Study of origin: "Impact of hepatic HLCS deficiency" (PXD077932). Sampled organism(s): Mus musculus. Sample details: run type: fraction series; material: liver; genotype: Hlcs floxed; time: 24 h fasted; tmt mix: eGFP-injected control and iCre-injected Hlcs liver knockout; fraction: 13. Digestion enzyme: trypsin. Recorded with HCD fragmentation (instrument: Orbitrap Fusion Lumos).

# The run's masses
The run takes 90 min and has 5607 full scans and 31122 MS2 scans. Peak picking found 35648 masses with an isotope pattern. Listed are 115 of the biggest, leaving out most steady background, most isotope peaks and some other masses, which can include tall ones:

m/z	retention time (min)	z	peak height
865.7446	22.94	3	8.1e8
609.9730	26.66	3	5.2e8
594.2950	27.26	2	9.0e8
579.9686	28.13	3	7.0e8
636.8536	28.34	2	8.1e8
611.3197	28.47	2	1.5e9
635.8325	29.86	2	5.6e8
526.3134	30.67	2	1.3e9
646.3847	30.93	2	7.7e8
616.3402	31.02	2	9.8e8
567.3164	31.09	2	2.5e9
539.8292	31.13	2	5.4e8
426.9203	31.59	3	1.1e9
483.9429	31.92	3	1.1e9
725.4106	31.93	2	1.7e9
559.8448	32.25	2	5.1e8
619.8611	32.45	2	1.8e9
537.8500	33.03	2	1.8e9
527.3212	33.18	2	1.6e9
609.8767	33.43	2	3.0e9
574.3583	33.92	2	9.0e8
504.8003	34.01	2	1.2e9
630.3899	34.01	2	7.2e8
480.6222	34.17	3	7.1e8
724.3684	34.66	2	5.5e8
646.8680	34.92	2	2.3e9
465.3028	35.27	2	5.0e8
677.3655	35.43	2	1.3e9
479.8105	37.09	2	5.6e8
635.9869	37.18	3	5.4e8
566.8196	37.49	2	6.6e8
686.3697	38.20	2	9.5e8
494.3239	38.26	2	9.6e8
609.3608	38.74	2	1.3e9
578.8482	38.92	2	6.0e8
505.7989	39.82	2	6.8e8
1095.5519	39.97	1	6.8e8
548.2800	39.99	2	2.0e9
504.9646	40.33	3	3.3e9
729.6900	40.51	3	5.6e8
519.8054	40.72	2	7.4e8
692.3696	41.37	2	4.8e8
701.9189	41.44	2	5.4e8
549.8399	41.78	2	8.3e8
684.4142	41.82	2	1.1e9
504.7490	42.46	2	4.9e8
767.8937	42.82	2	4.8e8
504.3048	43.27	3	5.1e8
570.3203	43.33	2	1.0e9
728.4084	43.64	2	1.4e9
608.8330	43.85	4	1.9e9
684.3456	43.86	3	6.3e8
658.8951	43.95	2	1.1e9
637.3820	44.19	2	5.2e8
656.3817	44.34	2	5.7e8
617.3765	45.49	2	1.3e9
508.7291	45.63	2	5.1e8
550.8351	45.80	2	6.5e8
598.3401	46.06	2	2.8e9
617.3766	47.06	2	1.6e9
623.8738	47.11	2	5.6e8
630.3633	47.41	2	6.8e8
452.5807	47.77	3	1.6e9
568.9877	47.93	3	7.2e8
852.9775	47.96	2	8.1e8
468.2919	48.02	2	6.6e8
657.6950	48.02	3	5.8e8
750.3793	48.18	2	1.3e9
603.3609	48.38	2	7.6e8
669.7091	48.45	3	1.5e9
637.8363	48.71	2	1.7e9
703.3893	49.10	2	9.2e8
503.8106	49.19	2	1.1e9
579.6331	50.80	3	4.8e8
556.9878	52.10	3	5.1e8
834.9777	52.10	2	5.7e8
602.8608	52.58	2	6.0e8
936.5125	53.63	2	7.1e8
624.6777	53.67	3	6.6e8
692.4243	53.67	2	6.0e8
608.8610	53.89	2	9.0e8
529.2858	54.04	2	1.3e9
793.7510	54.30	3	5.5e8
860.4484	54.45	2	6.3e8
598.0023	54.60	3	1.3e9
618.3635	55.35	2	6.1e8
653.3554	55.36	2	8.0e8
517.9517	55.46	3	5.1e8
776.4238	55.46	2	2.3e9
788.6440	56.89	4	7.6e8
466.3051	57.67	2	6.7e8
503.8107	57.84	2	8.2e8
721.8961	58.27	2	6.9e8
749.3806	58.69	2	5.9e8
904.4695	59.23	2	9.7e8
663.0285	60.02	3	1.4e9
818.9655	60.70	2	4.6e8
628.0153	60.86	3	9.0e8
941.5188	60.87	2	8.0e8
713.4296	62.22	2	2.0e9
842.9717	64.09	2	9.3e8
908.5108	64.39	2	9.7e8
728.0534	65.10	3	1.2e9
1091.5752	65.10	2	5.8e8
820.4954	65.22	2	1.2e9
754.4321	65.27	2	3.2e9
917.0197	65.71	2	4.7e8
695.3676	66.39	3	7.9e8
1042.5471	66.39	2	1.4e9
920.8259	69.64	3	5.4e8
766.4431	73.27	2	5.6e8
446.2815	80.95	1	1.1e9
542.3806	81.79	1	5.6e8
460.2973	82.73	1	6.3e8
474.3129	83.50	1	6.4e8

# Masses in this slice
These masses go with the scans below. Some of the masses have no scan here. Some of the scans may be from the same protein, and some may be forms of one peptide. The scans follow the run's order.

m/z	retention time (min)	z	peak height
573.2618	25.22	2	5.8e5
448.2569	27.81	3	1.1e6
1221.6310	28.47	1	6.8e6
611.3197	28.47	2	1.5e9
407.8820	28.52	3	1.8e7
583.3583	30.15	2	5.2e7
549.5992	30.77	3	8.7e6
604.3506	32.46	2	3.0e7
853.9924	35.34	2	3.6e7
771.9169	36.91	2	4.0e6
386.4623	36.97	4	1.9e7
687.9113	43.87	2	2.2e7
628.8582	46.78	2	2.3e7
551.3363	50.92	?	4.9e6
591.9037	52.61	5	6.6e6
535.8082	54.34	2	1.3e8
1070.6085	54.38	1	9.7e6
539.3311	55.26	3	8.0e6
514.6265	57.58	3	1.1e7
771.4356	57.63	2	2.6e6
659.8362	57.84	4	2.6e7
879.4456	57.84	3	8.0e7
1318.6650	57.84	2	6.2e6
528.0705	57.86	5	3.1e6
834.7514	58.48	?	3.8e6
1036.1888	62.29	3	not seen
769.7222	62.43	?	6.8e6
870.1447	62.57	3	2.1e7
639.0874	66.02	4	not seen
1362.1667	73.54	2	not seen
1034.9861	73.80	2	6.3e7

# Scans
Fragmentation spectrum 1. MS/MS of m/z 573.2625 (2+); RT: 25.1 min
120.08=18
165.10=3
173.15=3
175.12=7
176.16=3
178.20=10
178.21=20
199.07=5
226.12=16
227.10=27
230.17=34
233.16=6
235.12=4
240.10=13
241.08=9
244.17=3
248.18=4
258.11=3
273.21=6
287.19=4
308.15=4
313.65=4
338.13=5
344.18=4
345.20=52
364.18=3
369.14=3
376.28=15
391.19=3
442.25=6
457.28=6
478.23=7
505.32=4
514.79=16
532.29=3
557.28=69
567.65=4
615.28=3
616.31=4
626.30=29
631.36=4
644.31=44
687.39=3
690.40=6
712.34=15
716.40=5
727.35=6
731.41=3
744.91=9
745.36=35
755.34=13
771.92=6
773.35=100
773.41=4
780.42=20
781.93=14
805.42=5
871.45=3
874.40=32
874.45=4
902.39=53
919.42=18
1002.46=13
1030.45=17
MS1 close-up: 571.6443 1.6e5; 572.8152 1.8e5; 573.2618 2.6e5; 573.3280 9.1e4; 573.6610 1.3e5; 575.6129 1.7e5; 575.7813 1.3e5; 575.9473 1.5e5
Leading candidate: [TMT6plex]-DPDSEEQP (probable, 90%)
Interpreted peaks: 345.20 is b_1, 442.25 is b_2, 557.28 is b_3, 644.31 is b_4, 773.35 is b_5, 902.39 is b_6, 1030.45 is b_7, 226.12 is y_2-H2O, 227.10 is y_2-NH3, 626.30 is b_4-H2O, 755.34 is b_5-H2O, 616.31 is a_4, 745.36 is a_5, 874.40 is a_6, 1002.46 is a_7, 240.10 is internal-EQ-H2O, 258.11 is internal-EQ, 230.17 is cleaved tag

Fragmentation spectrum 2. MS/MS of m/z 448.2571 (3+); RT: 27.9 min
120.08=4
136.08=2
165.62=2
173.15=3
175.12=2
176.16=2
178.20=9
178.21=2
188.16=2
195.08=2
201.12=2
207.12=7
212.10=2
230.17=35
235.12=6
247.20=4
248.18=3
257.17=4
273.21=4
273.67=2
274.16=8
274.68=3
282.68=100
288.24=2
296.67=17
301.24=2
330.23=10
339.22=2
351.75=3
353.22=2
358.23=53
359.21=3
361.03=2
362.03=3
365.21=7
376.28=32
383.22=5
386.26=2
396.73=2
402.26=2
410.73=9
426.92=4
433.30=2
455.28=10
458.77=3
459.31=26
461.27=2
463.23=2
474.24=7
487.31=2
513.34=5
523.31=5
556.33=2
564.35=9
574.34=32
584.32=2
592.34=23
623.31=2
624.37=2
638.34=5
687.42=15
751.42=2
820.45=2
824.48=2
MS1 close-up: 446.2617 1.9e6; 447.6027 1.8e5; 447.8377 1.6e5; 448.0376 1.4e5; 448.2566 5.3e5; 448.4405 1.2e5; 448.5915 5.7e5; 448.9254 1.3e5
Leading candidate: [TMT6plex]-QPHLDM[Oxidation]K[TMT6plex] (confident, 99%)
Interpreted peaks: 376.28 is y_1, 523.31 is y_2, 638.34 is y_3, 751.42 is y_4, 358.23 is b_1, 455.28 is b_2, 592.34 is b_3, 296.67 is b_3²⁺, 353.22 is b_4²⁺, 820.45 is b_5, 410.73 is b_5²⁺, 459.31 is y_2-CH4SO, 574.34 is y_3-CH4SO, 687.42 is y_4-CH4SO, 824.48 is y_5-CH4SO, 330.23 is a_1, 564.35 is a_3, 426.92 is parent-CH4SO³⁺, 207.12 is internal-PH-CO, 235.12 is internal-PH, 463.23 is internal-PHLD, 230.17 is cleaved tag

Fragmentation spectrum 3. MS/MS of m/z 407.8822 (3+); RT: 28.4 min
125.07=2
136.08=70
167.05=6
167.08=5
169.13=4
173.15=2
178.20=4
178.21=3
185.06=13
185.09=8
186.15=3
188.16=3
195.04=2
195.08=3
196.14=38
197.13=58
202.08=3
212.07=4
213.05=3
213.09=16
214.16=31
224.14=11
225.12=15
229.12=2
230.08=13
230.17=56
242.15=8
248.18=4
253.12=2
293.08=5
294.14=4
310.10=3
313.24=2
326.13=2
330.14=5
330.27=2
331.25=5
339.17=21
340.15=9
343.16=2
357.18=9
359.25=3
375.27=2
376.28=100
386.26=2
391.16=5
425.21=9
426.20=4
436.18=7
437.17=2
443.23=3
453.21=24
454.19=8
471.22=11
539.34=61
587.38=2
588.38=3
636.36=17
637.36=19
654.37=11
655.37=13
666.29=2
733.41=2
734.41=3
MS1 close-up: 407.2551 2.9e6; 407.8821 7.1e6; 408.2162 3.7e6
Leading candidate: QIDNPDYK[TMT6plex] (confident, 99%)
Interpreted peaks: 376.28 is y_1, 539.34 is y_2, 654.37 is y_3, 242.15 is b_2, 357.18 is b_3, 471.22 is b_4, 359.25 is y_1-NH3, 636.36 is y_3-H2O, 733.41 is y_4-H2O, 224.14 is b_2-H2O, 225.12 is b_2-NH3, 339.17 is b_3-H2O, 340.15 is b_3-NH3, 453.21 is b_4-H2O, 454.19 is b_4-NH3, 214.16 is a_2, 443.23 is a_4, 185.09 is internal-PD-CO, 202.08 is internal-DN-CO, 213.09 is internal-PD, 229.12 is internal-ID, 230.08 is internal-DN, 343.16 is internal-IDN, 136.08 is imm(Y), 230.17 is cleaved tag

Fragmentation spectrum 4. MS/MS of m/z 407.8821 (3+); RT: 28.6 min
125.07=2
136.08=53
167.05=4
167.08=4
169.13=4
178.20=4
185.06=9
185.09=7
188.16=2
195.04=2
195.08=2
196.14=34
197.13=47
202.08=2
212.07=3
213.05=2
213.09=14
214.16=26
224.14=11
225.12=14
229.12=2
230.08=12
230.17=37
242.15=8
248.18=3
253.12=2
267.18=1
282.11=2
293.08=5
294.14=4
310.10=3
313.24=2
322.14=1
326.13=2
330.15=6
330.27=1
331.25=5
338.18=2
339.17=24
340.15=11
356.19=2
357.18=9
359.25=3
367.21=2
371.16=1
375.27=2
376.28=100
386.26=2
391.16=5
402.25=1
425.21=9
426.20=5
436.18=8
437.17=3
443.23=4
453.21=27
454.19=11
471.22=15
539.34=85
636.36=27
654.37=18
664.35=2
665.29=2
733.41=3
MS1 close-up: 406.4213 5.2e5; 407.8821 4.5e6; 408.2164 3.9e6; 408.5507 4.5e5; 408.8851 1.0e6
The same precursor as scan 3 and at about the same time. Recurring here: that scan's b_2, b_3, b_4, y_1, y_2 and y_3.
Leading candidate: QIDNPDYK[TMT6plex] (confident, 99%)
Interpreted peaks: 376.28 is y_1, 539.34 is y_2, 654.37 is y_3, 242.15 is b_2, 357.18 is b_3, 471.22 is b_4, 359.25 is y_1-NH3, 636.36 is y_3-H2O, 733.41 is y_4-H2O, 367.21 is y_4-H2O²⁺, 224.14 is b_2-H2O, 225.12 is b_2-NH3, 339.17 is b_3-H2O, 340.15 is b_3-NH3, 453.21 is b_4-H2O, 454.19 is b_4-NH3, 665.29 is b_6-H2O, 214.16 is a_2, 443.23 is a_4, 185.09 is internal-PD-CO, 202.08 is internal-DN-CO, 213.09 is internal-PD, 229.12 is internal-ID, 230.08 is internal-DN, 136.08 is imm(Y), 230.17 is cleaved tag

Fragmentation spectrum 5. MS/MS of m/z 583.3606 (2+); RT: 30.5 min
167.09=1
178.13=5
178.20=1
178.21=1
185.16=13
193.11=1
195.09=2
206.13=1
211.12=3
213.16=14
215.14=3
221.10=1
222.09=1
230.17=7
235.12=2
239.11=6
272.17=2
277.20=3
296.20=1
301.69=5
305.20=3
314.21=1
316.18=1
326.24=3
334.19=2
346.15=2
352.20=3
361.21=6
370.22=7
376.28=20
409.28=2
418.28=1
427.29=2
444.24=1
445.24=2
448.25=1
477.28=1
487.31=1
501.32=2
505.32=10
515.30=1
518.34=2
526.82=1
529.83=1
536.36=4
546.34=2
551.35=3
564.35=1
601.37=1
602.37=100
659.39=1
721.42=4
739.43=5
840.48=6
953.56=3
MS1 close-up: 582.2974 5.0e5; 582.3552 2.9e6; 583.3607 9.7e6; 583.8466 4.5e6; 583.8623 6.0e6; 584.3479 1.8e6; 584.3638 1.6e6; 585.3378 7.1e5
Leading candidate: LVLTHPEK[TMT6plex] (confident, 99%)
Interpreted peaks: 376.28 is y_1, 505.32 is y_2, 602.37 is y_3, 739.43 is y_4, 370.22 is y_4²⁺, 840.48 is y_5, 953.56 is y_6, 477.28 is y_6²⁺, 526.82 is y_7²⁺, 213.16 is b_2, 326.24 is b_3, 427.29 is b_4, 564.35 is b_5, 487.31 is y_2-H2O, 721.42 is y_4-H2O, 361.21 is y_4-H2O²⁺, 409.28 is b_4-H2O, 546.34 is b_5-H2O, 185.16 is a_2, 536.36 is a_5, 211.12 is internal-TH-CO, 215.14 is internal-LT, 221.10 is internal-TH-H2O, 235.12 is internal-HP, 239.11 is internal-TH, 296.20 is internal-VLT-H2O, 314.21 is internal-VLT, 334.19 is internal-LTH-H2O, 352.20 is internal-LTH, 230.17 is cleaved tag

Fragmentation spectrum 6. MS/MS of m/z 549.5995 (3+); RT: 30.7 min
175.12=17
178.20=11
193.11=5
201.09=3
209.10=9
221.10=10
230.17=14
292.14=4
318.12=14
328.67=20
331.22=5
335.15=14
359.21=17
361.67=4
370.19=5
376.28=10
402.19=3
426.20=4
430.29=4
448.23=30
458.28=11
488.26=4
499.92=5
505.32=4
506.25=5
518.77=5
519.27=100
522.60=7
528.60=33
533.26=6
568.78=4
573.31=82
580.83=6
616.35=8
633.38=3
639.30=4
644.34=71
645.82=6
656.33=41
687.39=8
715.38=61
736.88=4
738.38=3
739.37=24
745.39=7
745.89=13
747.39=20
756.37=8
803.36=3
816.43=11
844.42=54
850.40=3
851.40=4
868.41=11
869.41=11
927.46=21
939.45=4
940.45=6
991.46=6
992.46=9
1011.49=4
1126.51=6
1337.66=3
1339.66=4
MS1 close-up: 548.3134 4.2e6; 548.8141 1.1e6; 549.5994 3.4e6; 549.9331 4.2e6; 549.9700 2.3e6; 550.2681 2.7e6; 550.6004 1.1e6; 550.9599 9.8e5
Leading candidate: [TMT6plex]-EVDAAEM[Oxidation]HAIC[Carbamidomethyl]R (confident, 99%)
Interpreted peaks: 175.12 is y_1, 335.15 is y_2, 448.23 is y_3, 519.27 is y_4, 656.33 is y_5, 328.67 is y_5²⁺, 803.36 is y_6, 402.19 is y_6²⁺, 359.21 is b_1, 458.28 is b_2, 573.31 is b_3, 644.34 is b_4, 715.38 is b_5, 844.42 is b_6, 991.46 is b_7, 318.12 is y_2-NH3, 639.30 is y_5-NH3, 739.37 is y_6-CH4SO, 370.19 is y_6-CH4SO²⁺, 868.41 is y_7-CH4SO, 939.45 is y_8-CH4SO, 927.46 is b_7-CH4SO, 331.22 is a_1, 430.29 is a_2, 616.35 is a_4, 687.39 is a_5, 816.43 is a_6, 201.09 is internal-AE, 209.10 is internal-HA, 230.17 is cleaved tag, 869.41 is y_7-CH4SO iso1

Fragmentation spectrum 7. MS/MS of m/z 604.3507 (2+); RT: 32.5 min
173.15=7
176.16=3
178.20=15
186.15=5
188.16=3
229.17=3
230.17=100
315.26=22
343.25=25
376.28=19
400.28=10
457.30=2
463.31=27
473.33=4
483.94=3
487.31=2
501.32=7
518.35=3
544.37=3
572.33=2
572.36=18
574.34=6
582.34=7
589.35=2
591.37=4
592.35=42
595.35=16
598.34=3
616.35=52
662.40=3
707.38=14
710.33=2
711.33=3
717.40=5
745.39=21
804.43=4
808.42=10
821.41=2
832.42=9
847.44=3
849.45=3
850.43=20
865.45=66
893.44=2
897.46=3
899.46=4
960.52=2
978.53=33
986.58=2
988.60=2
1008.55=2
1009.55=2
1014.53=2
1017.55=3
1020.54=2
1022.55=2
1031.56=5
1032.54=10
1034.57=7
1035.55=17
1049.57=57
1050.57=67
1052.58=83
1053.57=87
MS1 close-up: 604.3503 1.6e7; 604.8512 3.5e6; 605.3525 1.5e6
Leading candidate: [TMT6plex]-LGTDESK[TMT6plex] (confident, 99%)
Interpreted peaks: 376.28 is y_1, 463.31 is y_2, 592.35 is y_3, 707.38 is y_4, 808.42 is y_5, 865.45 is y_6, 343.25 is b_1, 400.28 is b_2, 501.32 is b_3, 616.35 is b_4, 745.39 is b_5, 832.42 is b_6, 574.34 is y_3-H2O, 847.44 is y_6-H2O, 598.34 is b_4-H2O, 315.26 is a_1, 473.33 is a_3, 717.40 is a_5, 804.43 is a_6, 595.35 is parent-H2O²⁺, 230.17 is cleaved tag

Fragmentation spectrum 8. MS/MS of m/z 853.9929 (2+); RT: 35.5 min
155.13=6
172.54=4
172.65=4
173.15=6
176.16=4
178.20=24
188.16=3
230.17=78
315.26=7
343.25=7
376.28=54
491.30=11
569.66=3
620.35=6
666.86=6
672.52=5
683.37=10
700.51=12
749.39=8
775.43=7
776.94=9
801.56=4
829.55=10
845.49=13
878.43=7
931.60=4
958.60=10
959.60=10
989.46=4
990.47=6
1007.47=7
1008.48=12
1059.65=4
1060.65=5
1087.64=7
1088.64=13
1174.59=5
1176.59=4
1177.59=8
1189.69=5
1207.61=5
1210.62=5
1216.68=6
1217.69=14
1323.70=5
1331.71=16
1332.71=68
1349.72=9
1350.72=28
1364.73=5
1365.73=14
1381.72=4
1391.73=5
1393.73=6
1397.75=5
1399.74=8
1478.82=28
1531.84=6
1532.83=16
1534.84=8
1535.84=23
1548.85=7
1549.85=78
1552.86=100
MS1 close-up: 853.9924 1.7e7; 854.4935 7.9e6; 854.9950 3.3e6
Leading candidate: [TMT6plex]-LK[TMT6plex]EEEEDK[TMT6plex] (confident, 99%)
Interpreted peaks: 376.28 is y_1, 491.30 is y_2, 620.35 is y_3, 749.39 is y_4, 878.43 is y_5, 1007.47 is y_6, 1364.73 is y_7, 343.25 is b_1, 700.51 is b_2, 829.55 is b_3, 958.60 is b_4, 1087.64 is b_5, 1216.68 is b_6, 1331.71 is b_7, 989.46 is y_6-H2O, 315.26 is a_1, 672.52 is a_2, 801.56 is a_3, 1059.65 is a_5, 230.17 is cleaved tag, 959.60 is b_4 iso1, 1060.65 is a_5 iso1

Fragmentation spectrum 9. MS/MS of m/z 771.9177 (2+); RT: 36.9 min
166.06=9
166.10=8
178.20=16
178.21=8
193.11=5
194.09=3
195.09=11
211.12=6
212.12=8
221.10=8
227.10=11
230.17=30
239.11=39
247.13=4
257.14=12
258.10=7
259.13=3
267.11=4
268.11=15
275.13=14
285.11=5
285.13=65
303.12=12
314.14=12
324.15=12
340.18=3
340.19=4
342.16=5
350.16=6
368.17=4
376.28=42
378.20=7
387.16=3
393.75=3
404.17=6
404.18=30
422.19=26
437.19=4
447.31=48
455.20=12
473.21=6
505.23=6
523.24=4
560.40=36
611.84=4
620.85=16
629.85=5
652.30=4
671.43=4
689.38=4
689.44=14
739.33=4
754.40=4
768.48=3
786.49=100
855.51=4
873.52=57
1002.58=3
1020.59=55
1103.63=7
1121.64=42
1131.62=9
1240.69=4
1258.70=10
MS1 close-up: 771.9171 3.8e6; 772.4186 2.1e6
Leading candidate: FHHTFSPEIAK[TMT6plex] (confident, 99%)
Interpreted peaks: 376.28 is y_1, 447.31 is y_2, 560.40 is y_3, 689.44 is y_4, 786.49 is y_5, 393.75 is y_5²⁺, 873.52 is y_6, 1020.59 is y_7, 1121.64 is y_8, 1258.70 is y_9, 629.85 is y_9²⁺, 285.13 is b_2, 422.19 is b_3, 523.24 is b_4, 671.43 is y_4-H2O, 768.48 is y_5-H2O, 855.51 is y_6-H2O, 1002.58 is y_7-H2O, 1103.63 is y_8-H2O, 1240.69 is y_9-H2O, 620.85 is y_9-H2O²⁺, 689.38 is y_10-H2O²⁺, 404.18 is b_3-H2O, 505.23 is b_4-H2O, 652.30 is b_5-H2O, 739.33 is b_6-H2O, 257.14 is a_2, 211.12 is internal-HT-CO, 221.10 is internal-HT-H2O, 227.10 is internal-PE, 239.11 is internal-HT, 247.13 is internal-HH-CO, 275.13 is internal-HH, 314.14 is internal-SPE, 340.19 is internal-PEI, 473.21 is internal-HTFS, 230.17 is cleaved tag

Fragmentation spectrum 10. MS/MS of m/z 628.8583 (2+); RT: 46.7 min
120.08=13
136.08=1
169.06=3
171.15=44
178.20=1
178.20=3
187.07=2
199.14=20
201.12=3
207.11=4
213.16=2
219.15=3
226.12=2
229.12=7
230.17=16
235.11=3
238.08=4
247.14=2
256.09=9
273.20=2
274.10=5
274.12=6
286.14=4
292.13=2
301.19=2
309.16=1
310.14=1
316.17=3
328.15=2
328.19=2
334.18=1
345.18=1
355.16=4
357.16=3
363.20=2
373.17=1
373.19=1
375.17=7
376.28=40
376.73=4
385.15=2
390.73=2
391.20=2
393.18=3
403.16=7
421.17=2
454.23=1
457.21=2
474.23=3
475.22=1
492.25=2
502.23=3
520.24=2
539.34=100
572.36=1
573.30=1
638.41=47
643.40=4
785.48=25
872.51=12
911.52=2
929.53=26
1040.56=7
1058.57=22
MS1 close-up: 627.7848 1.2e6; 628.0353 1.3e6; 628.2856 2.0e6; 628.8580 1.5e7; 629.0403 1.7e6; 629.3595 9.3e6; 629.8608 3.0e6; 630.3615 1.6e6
Leading candidate: VVEGSFVYK[TMT6plex] (confident, 99%)
Interpreted peaks: 376.28 is y_1, 539.34 is y_2, 638.41 is y_3, 785.48 is y_4, 872.51 is y_5, 929.53 is y_6, 1058.57 is y_7, 199.14 is b_2, 328.19 is b_3, 911.52 is y_6-H2O, 1040.56 is y_7-H2O, 454.23 is b_5-H2O, 171.15 is a_2, 169.06 is internal-EG-H2O, 187.07 is internal-EG, 201.12 is internal-VE-CO, 207.11 is internal-SF-CO, 219.15 is internal-FV-CO, 229.12 is internal-VE, 235.11 is internal-SF, 247.14 is internal-FV, 256.09 is internal-EGS-H2O, 274.10 is internal-EGS, 274.12 is internal-GSF-H2O, 286.14 is internal-VEG, 292.13 is internal-GSF, 316.17 is internal-SFV-H2O, 334.18 is internal-SFV, 373.17 is internal-VEGS, 391.20 is internal-GSFV, 421.17 is internal-EGSF, 120.08 is imm(F), 136.08 is imm(Y), 230.17 is cleaved tag

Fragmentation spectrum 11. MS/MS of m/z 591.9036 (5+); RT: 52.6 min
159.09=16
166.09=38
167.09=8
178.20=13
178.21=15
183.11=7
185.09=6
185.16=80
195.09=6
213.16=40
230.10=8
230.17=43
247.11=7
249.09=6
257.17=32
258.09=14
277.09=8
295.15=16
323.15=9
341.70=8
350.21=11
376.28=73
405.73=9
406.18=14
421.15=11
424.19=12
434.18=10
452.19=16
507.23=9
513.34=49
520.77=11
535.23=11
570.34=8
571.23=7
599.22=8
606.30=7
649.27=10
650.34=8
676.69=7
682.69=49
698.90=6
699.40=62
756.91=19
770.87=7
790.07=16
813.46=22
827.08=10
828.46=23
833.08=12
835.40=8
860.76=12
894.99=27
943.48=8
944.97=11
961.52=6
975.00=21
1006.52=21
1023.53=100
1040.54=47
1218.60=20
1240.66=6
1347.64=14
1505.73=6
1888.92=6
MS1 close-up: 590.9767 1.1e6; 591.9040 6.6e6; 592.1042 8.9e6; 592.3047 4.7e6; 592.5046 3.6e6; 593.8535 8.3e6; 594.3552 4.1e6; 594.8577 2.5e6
Leading candidate: VLVM[Oxidation]EGAGHPC[Carbamidomethyl]YLDK[TMT6plex]PDEWHK[TMT6plex] (probable, 95%)
Interpreted peaks: 376.28 is y_1, 513.34 is y_2, 257.17 is y_2²⁺, 350.21 is y_3²⁺, 828.46 is y_4, 943.48 is y_5, 1040.54 is y_6, 520.77 is y_6²⁺, 756.91 is y_8²⁺, 813.46 is y_9²⁺, 894.99 is y_10²⁺, 975.00 is y_11²⁺, 650.34 is y_11³⁺, 1023.53 is y_12²⁺, 682.69 is y_12³⁺, 790.07 is y_16³⁺, 833.08 is y_17³⁺, 213.16 is b_2, 341.70 is y_3-NH3²⁺, 405.73 is y_4-H2O²⁺, 185.16 is a_2, 167.09 is internal-GH-CO, 195.09 is internal-GH, 230.10 is internal-PC[Carbamidomethyl]-CO, 247.11 is internal-VM[Oxidation], 249.09 is internal-M[Oxidation]E-CO, 258.09 is internal-PC[Carbamidomethyl], 277.09 is internal-M[Oxidation]E, 323.15 is internal-GAGH, 421.15 is internal-PC[Carbamidomethyl]Y, 570.34 is internal-DK[TMT6plex]P, 649.27 is internal-PC[Carbamidomethyl]YLD, 1006.52 is internal-PC[Carbamidomethyl]YLDK[TMT6plex], 159.09 is imm(W), 230.17 is cleaved tag

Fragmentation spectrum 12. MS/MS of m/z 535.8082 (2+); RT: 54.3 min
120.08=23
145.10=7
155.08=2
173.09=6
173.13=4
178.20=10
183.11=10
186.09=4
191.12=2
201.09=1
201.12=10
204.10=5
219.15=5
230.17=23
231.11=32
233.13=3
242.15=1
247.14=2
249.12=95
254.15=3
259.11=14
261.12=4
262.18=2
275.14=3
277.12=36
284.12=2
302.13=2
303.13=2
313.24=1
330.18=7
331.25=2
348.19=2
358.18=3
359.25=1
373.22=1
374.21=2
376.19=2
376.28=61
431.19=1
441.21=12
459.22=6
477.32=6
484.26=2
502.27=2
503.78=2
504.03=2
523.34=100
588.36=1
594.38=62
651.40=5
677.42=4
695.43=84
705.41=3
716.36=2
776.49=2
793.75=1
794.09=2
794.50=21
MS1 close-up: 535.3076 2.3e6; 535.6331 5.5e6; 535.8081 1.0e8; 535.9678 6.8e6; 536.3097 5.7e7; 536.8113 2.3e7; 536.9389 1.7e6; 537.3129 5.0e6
Leading candidate: EFVTAFK[TMT6plex] (confident, 99%)
Interpreted peaks: 376.28 is y_1, 523.34 is y_2, 594.38 is y_3, 695.43 is y_4, 794.50 is y_5, 277.12 is b_2, 376.19 is b_3, 359.25 is y_1-NH3, 677.42 is y_4-H2O, 776.49 is y_5-H2O, 259.11 is b_2-H2O, 358.18 is b_3-H2O, 459.22 is b_4-H2O, 249.12 is a_2, 348.19 is a_3, 145.10 is internal-TA-CO, 155.08 is internal-TA-H2O, 173.09 is internal-TA, 173.13 is internal-VT-CO, 183.11 is internal-VT-H2O, 201.12 is internal-VT, 219.15 is internal-FV-CO, 247.14 is internal-FV, 120.08 is imm(F), 230.17 is cleaved tag

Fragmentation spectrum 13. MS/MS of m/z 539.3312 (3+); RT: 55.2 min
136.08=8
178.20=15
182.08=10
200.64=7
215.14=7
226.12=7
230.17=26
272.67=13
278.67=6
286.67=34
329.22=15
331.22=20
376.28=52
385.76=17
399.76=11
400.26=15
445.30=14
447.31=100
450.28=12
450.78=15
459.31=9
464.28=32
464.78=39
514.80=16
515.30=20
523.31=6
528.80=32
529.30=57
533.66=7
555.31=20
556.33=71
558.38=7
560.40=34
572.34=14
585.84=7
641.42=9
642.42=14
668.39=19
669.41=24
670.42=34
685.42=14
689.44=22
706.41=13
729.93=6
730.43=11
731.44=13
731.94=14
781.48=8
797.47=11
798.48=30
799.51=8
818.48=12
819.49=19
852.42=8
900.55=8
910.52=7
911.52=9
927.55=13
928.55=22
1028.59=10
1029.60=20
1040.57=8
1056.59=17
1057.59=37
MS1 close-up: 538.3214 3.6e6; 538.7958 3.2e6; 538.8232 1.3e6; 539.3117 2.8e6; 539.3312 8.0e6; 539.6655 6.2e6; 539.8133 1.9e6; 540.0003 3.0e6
Leading candidate: [TMT6plex]-RGEILEEIAK[TMT6plex] (confident, 99%)
Interpreted peaks: 376.28 is y_1, 447.31 is y_2, 560.40 is y_3, 689.44 is y_4, 818.48 is y_5, 572.34 is b_3, 286.67 is b_3²⁺, 685.42 is b_4, 399.76 is b_5²⁺, 927.55 is b_6, 464.28 is b_6²⁺, 1056.59 is b_7, 528.80 is b_7²⁺, 555.31 is b_3-NH3, 668.39 is b_4-NH3, 781.48 is b_5-NH3, 910.52 is b_6-NH3, 1028.59 is a_7, 230.17 is cleaved tag

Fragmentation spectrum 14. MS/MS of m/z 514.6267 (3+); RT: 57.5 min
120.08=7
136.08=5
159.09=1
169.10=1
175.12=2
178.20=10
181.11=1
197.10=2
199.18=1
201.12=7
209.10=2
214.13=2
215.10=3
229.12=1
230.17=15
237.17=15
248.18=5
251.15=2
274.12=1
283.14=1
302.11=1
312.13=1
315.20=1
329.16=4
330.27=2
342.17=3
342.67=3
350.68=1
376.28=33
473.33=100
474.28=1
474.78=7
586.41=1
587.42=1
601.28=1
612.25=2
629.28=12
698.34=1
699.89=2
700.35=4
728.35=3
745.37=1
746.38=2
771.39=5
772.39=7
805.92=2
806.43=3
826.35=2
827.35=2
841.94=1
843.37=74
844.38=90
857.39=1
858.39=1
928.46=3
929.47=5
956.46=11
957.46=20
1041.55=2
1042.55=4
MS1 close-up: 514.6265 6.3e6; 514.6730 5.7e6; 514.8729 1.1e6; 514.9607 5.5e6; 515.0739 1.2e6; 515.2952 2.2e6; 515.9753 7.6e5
Leading candidate: GRDWNVDLIPK[TMT6plex] (confident, 99%)
Interpreted peaks: 376.28 is y_1, 473.33 is y_2, 237.17 is y_2²⁺, 586.41 is y_3, 214.13 is b_2, 329.16 is b_3, 629.28 is b_5, 728.35 is b_6, 843.37 is b_7, 956.46 is b_8, 197.10 is b_2-NH3, 312.13 is b_3-NH3, 612.25 is b_5-NH3, 826.35 is b_7-NH3, 601.28 is a_5, 700.35 is a_6, 928.46 is a_8, 201.12 is internal-DL-CO, 215.10 is internal-VD, 229.12 is internal-DL, 274.12 is internal-DW-CO, 302.11 is internal-DW, 159.09 is imm(W), 230.17 is cleaved tag

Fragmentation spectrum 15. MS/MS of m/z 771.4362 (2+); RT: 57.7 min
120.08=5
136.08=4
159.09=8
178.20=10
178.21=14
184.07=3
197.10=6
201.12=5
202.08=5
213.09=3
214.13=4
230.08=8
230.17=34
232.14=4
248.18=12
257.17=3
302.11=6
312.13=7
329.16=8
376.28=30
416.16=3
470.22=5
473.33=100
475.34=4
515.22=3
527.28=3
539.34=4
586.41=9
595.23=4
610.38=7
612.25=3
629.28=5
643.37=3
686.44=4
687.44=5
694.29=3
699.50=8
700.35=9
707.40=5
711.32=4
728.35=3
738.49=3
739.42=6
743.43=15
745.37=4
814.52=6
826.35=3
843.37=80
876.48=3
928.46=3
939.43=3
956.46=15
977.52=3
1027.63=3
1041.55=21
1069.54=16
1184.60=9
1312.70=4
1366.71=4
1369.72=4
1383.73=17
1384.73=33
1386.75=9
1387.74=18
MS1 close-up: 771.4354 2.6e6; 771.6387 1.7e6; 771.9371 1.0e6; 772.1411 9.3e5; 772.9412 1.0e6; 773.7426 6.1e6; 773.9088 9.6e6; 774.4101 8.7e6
The same neutral mass as scan 14, at another charge and at about the same time. Recurring here: scan 14's b_3, b_5, b_6, b_7, b_8, y_1, y_2 and y_3.
Leading candidate: GRDWNVDLIPK[TMT6plex] (confident, 99%)
Interpreted peaks: 376.28 is y_1, 473.33 is y_2, 586.41 is y_3, 699.50 is y_4, 814.52 is y_5, 1027.63 is y_7, 214.13 is b_2, 329.16 is b_3, 629.28 is b_5, 728.35 is b_6, 843.37 is b_7, 956.46 is b_8, 1069.54 is b_9, 197.10 is b_2-NH3, 312.13 is b_3-NH3, 612.25 is b_5-NH3, 711.32 is b_6-NH3, 826.35 is b_7-NH3, 939.43 is b_8-NH3, 470.22 is b_8-NH3²⁺, 700.35 is a_6, 928.46 is a_8, 1041.55 is a_9, 302.11 is internal-DW, 416.16 is internal-DWN, 515.22 is internal-DWNV, 159.09 is imm(W), 230.17 is cleaved tag

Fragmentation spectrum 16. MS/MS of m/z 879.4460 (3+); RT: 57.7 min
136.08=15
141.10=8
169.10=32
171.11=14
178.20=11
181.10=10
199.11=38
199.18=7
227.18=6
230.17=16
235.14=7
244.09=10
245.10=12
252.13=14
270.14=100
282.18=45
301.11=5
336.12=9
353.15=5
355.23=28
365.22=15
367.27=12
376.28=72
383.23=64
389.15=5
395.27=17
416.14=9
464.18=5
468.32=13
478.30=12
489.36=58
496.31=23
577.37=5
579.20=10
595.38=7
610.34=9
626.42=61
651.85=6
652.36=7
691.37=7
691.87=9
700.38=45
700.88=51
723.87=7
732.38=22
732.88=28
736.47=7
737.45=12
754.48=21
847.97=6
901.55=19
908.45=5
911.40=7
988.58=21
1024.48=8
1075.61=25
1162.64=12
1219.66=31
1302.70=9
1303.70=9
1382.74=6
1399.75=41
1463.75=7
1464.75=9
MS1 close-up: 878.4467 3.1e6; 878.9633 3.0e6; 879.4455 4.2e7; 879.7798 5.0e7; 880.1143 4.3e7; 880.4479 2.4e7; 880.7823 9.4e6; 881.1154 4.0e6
Leading candidate: TPALIVYGDQDPM[Oxidation]GSSSFQHLK[TMT6plex] (probable, 95%); TPALIVYGDQDP[Oxidation]MGSSSFQHLK[TMT6plex] (unlikely, 5%)
Too few site-determining ions to place the modification firmly.
Interpreted peaks for the first candidate: 376.28 is y_1, 489.36 is y_2, 626.42 is y_3, 754.48 is y_4, 901.55 is y_5, 988.58 is y_6, 1075.61 is y_7, 1162.64 is y_8, 1219.66 is y_9, 610.34 is y_9²⁺, 1463.75 is y_11, 732.38 is y_11²⁺, 199.11 is b_2, 270.14 is b_3, 383.23 is b_4, 496.31 is b_5, 595.38 is b_6, 736.47 is y_4-H2O, 737.45 is y_4-NH3, 1302.70 is y_10-CH4SO, 1399.75 is y_11-CH4SO, 700.38 is y_11-CH4SO²⁺, 181.10 is b_2-H2O, 252.13 is b_3-H2O, 365.22 is b_4-H2O, 478.30 is b_5-H2O, 577.37 is b_6-H2O, 171.11 is a_2, 355.23 is a_4, 468.32 is a_5, 141.10 is internal-PA-CO, 169.10 is internal-PA, 199.18 is internal-LI-CO, 227.18 is internal-LI, 244.09 is internal-DQ, 245.10 is internal-PM[Oxidation], 282.18 is internal-PAL, 301.11 is internal-GDQ, 336.12 is internal-YGD, 389.15 is internal-PM[Oxidation]GS, 395.27 is internal-PALI, 416.14 is internal-GDQD, 464.18 is internal-YGDQ, 136.08 is imm(Y), 230.17 is cleaved tag, 700.88 is y_11-CH4SO²⁺ iso1, 732.88 is y_11²⁺ iso1, 1303.70 is y_10-CH4SO iso1, 1464.75 is y_11 iso1

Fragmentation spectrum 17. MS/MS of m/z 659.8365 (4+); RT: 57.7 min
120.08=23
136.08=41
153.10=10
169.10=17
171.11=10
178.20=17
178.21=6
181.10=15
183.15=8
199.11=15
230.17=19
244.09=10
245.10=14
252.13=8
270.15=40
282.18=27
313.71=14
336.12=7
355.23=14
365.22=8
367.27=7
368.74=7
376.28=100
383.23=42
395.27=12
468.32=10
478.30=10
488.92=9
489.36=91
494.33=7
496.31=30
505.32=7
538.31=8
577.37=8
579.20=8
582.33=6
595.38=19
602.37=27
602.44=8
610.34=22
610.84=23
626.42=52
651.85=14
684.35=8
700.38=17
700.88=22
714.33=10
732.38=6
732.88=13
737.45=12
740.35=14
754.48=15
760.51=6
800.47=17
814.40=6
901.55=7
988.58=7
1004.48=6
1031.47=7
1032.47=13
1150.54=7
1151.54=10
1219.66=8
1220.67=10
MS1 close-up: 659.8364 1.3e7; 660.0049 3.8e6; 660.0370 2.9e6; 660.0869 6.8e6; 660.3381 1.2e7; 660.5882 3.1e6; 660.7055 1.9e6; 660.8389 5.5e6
The same neutral mass as scan 16, in a different charge state and at about the same time. The peaks in common include that scan's y_2, y_3, y_4, y_5, y_6, y_9, y_9²⁺ and y_11²⁺.
Leading candidate: TPALIVYGDQDPM[Oxidation]GSSSFQHLK[TMT6plex] (probable, 95%)
Interpreted peaks: 376.28 is y_1, 489.36 is y_2, 626.42 is y_3, 313.71 is y_3²⁺, 754.48 is y_4, 901.55 is y_5, 988.58 is y_6, 538.31 is y_7²⁺, 1219.66 is y_9, 610.34 is y_9²⁺, 732.38 is y_11²⁺, 199.11 is b_2, 270.15 is b_3, 383.23 is b_4, 496.31 is b_5, 595.38 is b_6, 737.45 is y_4-NH3, 700.38 is y_11-CH4SO²⁺, 181.10 is b_2-H2O, 252.13 is b_3-H2O, 365.22 is b_4-H2O, 478.30 is b_5-H2O, 577.37 is b_6-H2O, 171.11 is a_2, 355.23 is a_4, 468.32 is a_5, 169.10 is internal-PA, 244.09 is internal-DQ, 245.10 is internal-PM[Oxidation], 282.18 is internal-PAL, 336.12 is internal-YGD, 395.27 is internal-PALI, 494.33 is internal-PALIV, 120.08 is imm(F), 136.08 is imm(Y), 230.17 is cleaved tag, 610.84 is y_9²⁺ iso1, 700.88 is y_11-CH4SO²⁺ iso1, 1220.67 is y_9 iso1

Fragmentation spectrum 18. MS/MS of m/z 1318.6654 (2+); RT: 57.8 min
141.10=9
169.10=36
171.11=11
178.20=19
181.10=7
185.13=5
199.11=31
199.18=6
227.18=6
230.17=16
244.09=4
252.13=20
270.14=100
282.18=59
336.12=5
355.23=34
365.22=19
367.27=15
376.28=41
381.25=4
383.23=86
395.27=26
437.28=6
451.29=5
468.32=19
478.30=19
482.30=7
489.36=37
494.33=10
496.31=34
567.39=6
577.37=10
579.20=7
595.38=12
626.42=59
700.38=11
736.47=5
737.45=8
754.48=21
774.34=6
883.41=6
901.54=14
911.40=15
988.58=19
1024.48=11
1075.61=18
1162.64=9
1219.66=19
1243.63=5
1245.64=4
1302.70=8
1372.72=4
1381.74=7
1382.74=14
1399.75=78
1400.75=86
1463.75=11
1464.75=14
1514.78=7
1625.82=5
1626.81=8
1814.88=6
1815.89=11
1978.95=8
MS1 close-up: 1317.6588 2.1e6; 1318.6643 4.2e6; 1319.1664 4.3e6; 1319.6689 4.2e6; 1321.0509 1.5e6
Same neutral mass as scan 16, at another charge and at about the same time. Recurring here: that scan's y_3, y_4, y_5, y_6, y_7, y_8, y_9 and y_11.
Leading candidate: TPALIVYGDQDPM[Oxidation]GSSSFQHLK[TMT6plex] (confident, 98%)
Interpreted peaks: 376.28 is y_1, 489.36 is y_2, 626.42 is y_3, 754.48 is y_4, 901.54 is y_5, 988.58 is y_6, 1075.61 is y_7, 1162.64 is y_8, 1219.66 is y_9, 1463.75 is y_11, 199.11 is b_2, 270.14 is b_3, 383.23 is b_4, 496.31 is b_5, 595.38 is b_6, 736.47 is y_4-H2O, 737.45 is y_4-NH3, 1302.70 is y_10-CH4SO, 1399.75 is y_11-CH4SO, 1514.78 is y_12-CH4SO, 1814.88 is y_15-CH4SO, 181.10 is b_2-H2O, 252.13 is b_3-H2O, 365.22 is b_4-H2O, 478.30 is b_5-H2O, 577.37 is b_6-H2O, 171.11 is a_2, 355.23 is a_4, 468.32 is a_5, 567.39 is a_6, 141.10 is internal-PA-CO, 169.10 is internal-PA, 185.13 is internal-AL, 199.18 is internal-LI-CO, 227.18 is internal-LI, 244.09 is internal-DQ, 282.18 is internal-PAL, 336.12 is internal-YGD, 395.27 is internal-PALI, 494.33 is internal-PALIV, 230.17 is cleaved tag, 1400.75 is y_11-CH4SO iso1, 1464.75 is y_11 iso1, 1815.89 is y_15-CH4SO iso1

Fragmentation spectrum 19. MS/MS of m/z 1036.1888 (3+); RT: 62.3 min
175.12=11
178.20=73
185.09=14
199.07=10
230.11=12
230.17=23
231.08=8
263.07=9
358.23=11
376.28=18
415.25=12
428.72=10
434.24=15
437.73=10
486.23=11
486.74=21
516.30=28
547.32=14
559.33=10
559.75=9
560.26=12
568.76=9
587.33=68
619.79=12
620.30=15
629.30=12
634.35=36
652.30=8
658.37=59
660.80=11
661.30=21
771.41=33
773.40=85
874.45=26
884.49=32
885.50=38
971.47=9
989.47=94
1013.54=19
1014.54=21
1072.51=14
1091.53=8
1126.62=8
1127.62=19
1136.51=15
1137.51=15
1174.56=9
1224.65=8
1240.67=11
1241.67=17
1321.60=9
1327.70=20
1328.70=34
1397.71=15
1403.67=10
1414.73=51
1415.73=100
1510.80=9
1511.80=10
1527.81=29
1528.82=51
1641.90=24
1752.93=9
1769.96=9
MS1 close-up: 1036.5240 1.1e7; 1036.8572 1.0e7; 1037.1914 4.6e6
Leading candidate: [TMT6plex]-GAGTAADTDM[Oxidation]TTQLISSNLELHSLTTGR (confident, 99%)
Interpreted peaks: 175.12 is y_1, 434.24 is y_4, 547.32 is y_5, 634.35 is y_6, 771.41 is y_7, 884.49 is y_8, 1013.54 is y_9, 1126.62 is y_10, 1240.67 is y_11, 1327.70 is y_12, 1414.73 is y_13, 1527.81 is y_14, 358.23 is b_2, 415.25 is b_3, 516.30 is b_4, 587.33 is b_5, 658.37 is b_6, 773.40 is b_7, 874.45 is b_8, 989.47 is b_9, 1136.51 is b_10, 971.47 is b_9-H2O, 1072.51 is b_10-CH4SO, 230.11 is internal-TQ, 263.07 is internal-DM[Oxidation], 230.17 is cleaved tag, 1014.54 is y_9 iso1, 1137.51 is b_10 iso1, 1528.82 is y_14 iso1

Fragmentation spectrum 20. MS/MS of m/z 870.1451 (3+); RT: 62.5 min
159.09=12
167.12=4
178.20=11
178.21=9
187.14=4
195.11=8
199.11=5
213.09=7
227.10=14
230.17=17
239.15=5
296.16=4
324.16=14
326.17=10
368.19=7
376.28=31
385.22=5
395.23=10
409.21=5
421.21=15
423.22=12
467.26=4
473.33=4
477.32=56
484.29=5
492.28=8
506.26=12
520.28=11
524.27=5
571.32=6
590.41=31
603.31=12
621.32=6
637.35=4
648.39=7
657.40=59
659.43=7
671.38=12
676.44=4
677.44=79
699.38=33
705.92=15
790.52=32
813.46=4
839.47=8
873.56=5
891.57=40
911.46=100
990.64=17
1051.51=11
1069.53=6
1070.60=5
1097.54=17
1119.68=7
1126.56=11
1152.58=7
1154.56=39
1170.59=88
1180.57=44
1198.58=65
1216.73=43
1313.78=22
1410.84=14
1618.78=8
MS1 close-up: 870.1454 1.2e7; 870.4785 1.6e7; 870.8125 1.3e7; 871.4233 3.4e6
Leading candidate: VREVSQPDWTPPPEVTLSLTK[TMT6plex] (confident, 99%)
Interpreted peaks: 376.28 is y_1, 477.32 is y_2, 590.41 is y_3, 677.44 is y_4, 790.52 is y_5, 891.57 is y_6, 990.64 is y_7, 1119.68 is y_8, 1216.73 is y_9, 1313.78 is y_10, 657.40 is y_10²⁺, 1410.84 is y_11, 705.92 is y_11²⁺, 385.22 is b_3, 484.29 is b_4, 571.32 is b_5, 699.38 is b_6, 911.46 is b_8, 1097.54 is b_9, 1198.58 is b_10, 1618.78 is b_14, 659.43 is y_4-H2O, 873.56 is y_6-H2O, 648.39 is y_10-H2O²⁺, 239.15 is b_2-NH3, 368.19 is b_3-NH3, 467.26 is b_4-NH3, 1180.57 is b_10-H2O, 671.38 is a_6, 1170.59 is a_10, 167.12 is internal-PP-CO, 195.11 is internal-PP, 199.11 is internal-TP, 213.09 is internal-PD, 227.10 is internal-PE, 296.16 is internal-TPP, 324.16 is internal-PPE, 326.17 is internal-PEV, 421.21 is internal-PPPE, 423.22 is internal-PPEV, 520.28 is internal-PPPEV, 524.27 is internal-PPEVT, 621.32 is internal-PPPEVT, 637.35 is internal-PPEVTL, 159.09 is imm(W), 230.17 is cleaved tag

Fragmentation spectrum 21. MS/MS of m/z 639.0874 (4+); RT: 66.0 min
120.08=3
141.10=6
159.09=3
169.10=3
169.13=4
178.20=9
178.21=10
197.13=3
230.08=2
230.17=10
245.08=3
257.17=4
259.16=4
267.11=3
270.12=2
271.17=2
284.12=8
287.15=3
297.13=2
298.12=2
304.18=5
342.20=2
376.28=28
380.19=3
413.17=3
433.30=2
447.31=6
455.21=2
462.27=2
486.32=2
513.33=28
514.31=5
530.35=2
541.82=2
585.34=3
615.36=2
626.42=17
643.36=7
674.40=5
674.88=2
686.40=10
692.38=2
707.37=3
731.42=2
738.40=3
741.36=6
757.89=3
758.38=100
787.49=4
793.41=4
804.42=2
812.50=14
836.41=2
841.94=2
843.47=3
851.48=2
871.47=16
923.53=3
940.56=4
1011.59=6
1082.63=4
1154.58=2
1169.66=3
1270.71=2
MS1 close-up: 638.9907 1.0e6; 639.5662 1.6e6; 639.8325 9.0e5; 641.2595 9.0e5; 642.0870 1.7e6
Leading candidate: RFPLEDIPADETSAAQWLHK[TMT6plex] (confident, 99%)
Interpreted peaks: 376.28 is y_1, 513.33 is y_2, 257.17 is y_2²⁺, 626.42 is y_3, 812.50 is y_4, 940.56 is y_5, 1011.59 is y_6, 1082.63 is y_7, 541.82 is y_7²⁺, 1169.66 is y_8, 585.34 is y_8²⁺, 1270.71 is y_9, 757.89 is y_11²⁺, 793.41 is y_12²⁺, 841.94 is y_13²⁺, 304.18 is b_2, 514.31 is b_4, 643.36 is b_5, 758.38 is b_6, 871.47 is b_7, 1154.58 is b_10, 923.53 is y_5-NH3, 462.27 is y_5-NH3²⁺, 287.15 is b_2-NH3, 741.36 is b_6-NH3, 486.32 is a_4, 615.36 is a_5, 843.47 is a_7, 141.10 is internal-PA-CO, 169.10 is internal-PA, 245.08 is internal-ED, 284.12 is internal-PAD, 413.17 is internal-PADE, 455.21 is internal-PLED, 120.08 is imm(F), 159.09 is imm(W), 230.17 is cleaved tag

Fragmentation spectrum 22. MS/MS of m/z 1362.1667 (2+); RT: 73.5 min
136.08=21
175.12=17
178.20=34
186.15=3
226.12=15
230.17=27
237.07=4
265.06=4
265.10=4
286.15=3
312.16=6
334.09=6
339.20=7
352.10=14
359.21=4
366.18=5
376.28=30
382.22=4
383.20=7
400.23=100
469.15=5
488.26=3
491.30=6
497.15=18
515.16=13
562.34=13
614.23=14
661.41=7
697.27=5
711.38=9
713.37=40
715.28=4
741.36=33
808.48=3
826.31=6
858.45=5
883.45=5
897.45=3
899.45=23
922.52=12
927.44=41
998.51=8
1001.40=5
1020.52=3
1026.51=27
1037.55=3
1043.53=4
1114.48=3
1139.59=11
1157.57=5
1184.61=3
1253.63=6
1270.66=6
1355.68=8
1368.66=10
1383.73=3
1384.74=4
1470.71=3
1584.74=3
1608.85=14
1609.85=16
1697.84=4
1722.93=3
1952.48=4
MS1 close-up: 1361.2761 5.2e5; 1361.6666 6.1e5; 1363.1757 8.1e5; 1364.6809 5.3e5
Leading candidate: [TMT6plex]-EEN[Ammonia-loss]GVWVLNDGNFDNFVADK[TMT6plex] (likely, 70%); something unlisted (unlikely, 30%)
Interpreted peaks: 376.28 is y_1, 491.30 is y_2, 562.34 is y_3, 661.41 is y_4, 808.48 is y_5, 922.52 is y_6, 1037.55 is y_7, 1184.61 is y_8, 1355.68 is y_10, 1470.71 is y_11, 1584.74 is y_12, 1697.84 is y_13, 359.21 is b_1, 488.26 is b_2, 741.36 is b_5, 927.44 is b_6, 1026.51 is b_7, 1139.59 is b_8, 1253.63 is b_9, 1368.66 is b_10, 1020.52 is y_7-NH3, 713.37 is a_5, 899.45 is a_6, 998.51 is a_7, 230.17 is cleaved tag

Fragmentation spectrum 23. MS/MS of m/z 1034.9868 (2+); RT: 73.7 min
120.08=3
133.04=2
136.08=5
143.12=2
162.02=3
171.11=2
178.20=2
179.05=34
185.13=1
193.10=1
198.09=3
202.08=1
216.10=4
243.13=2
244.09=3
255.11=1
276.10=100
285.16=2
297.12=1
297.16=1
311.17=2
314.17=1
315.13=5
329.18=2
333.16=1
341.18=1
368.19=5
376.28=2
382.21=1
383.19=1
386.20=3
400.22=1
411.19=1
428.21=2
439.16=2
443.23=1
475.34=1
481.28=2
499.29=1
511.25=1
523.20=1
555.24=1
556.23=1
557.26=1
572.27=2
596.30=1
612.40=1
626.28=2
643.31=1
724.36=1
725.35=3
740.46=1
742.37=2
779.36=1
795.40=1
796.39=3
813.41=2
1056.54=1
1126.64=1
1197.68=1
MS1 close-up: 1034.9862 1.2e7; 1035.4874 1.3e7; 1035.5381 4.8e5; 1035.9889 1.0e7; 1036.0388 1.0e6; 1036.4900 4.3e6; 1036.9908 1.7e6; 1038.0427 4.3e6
Leading candidate: unidentified

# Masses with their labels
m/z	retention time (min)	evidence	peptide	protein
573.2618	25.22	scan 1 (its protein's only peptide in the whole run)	[TMT6plex]-DPDSEEQP	Slc7a8 (rests on one peptide)
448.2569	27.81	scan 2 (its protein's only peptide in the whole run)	[TMT6plex]-QPHLDM[Oxidation]K[TMT6plex]	Ppil3 (rests on one peptide)
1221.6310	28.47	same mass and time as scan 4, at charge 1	QIDNPDYK[TMT6plex]	Calr
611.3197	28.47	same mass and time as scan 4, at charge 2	QIDNPDYK[TMT6plex]	Calr
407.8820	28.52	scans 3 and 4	QIDNPDYK[TMT6plex]	Calr
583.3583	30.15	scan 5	LVLTHPEK[TMT6plex]	Pdia4
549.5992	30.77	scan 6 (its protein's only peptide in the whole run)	[TMT6plex]-EVDAAEM[Oxidation]HAIC[Carbamidomethyl]R	Sod3 (rests on one peptide)
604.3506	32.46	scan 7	[TMT6plex]-LGTDESK[TMT6plex]	Anxa11
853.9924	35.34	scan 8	[TMT6plex]-LK[TMT6plex]EEEEDK[TMT6plex]	Calr
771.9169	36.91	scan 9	FHHTFSPEIAK[TMT6plex]	Pdia4
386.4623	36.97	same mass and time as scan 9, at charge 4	FHHTFSPEIAK[TMT6plex]	Pdia4
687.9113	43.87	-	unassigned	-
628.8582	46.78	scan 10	VVEGSFVYK[TMT6plex]	Gdi1
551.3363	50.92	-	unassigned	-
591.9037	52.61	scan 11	VLVM[Oxidation]EGAGHPC[Carbamidomethyl]YLDK[TMT6plex]PDEWHK[TMT6plex]	Abhd14b
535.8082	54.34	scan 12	EFVTAFK[TMT6plex]	Pdia4
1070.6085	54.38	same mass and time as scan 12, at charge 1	EFVTAFK[TMT6plex]	Pdia4
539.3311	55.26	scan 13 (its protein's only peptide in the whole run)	[TMT6plex]-RGEILEEIAK[TMT6plex]	Rbm47 (rests on one peptide)
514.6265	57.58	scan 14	GRDWNVDLIPK[TMT6plex]	Gdi1 (or a close relative)
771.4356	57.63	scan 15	GRDWNVDLIPK[TMT6plex]	Gdi1 (or a close relative)
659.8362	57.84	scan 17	TPALIVYGDQDPM[Oxidation]GSSSFQHLK[TMT6plex]	Abhd14b
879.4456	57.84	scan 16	TPALIVYGDQDPM[Oxidation]GSSSFQHLK[TMT6plex] (site uncertain)	Abhd14b
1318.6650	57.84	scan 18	TPALIVYGDQDPM[Oxidation]GSSSFQHLK[TMT6plex]	Abhd14b
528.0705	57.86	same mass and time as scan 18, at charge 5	TPALIVYGDQDPM[Oxidation]GSSSFQHLK[TMT6plex]	Abhd14b
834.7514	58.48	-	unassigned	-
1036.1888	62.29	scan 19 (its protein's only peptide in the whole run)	[TMT6plex]-GAGTAADTDM[Oxidation]TTQLISSNLELHSLTTGR	Psmb7 (rests on one peptide)
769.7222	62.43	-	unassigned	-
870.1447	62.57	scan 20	VREVSQPDWTPPPEVTLSLTK[TMT6plex]	Pdia4
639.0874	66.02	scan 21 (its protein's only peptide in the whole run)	RFPLEDIPADETSAAQWLHK[TMT6plex]	Agpat3 (rests on one peptide)
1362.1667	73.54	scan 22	[TMT6plex]-EEN[Ammonia-loss]GVWVLNDGNFDNFVADK[TMT6plex] (uncertain)	Pdia4, if the peptide is right
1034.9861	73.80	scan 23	unassigned	-

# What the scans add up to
- Scans 3, 4 and 8: 2 peptides of Calreticulin (Calr, P14211). These scans cover residues 279-286 and 367-374 of its 416 residues.
- Scans 5, 9, 12 and 20: 4 peptides of Protein disulfide-isomerase A4 (Pdia4, P08003). These scans cover residues 157-177, 329-339, 348-355 and 493-499 of its 638 residues. Scan 22 may belong here too.
- Scans 10, 14 and 15: 2 peptides of Rab GDP dissociation inhibitor alpha (Gdi1, P50396). These scans cover residues 69-79 and 104-112 of its 447 residues. 1 of the peptides could also come from a close relative.
- Scans 11, 16, 17 and 18: 2 peptides of Putative protein-lysine deacylase ABHD14B (Abhd14b, Q8VCR7). These scans cover residues 152-173 and 180-200 of its 210 residues.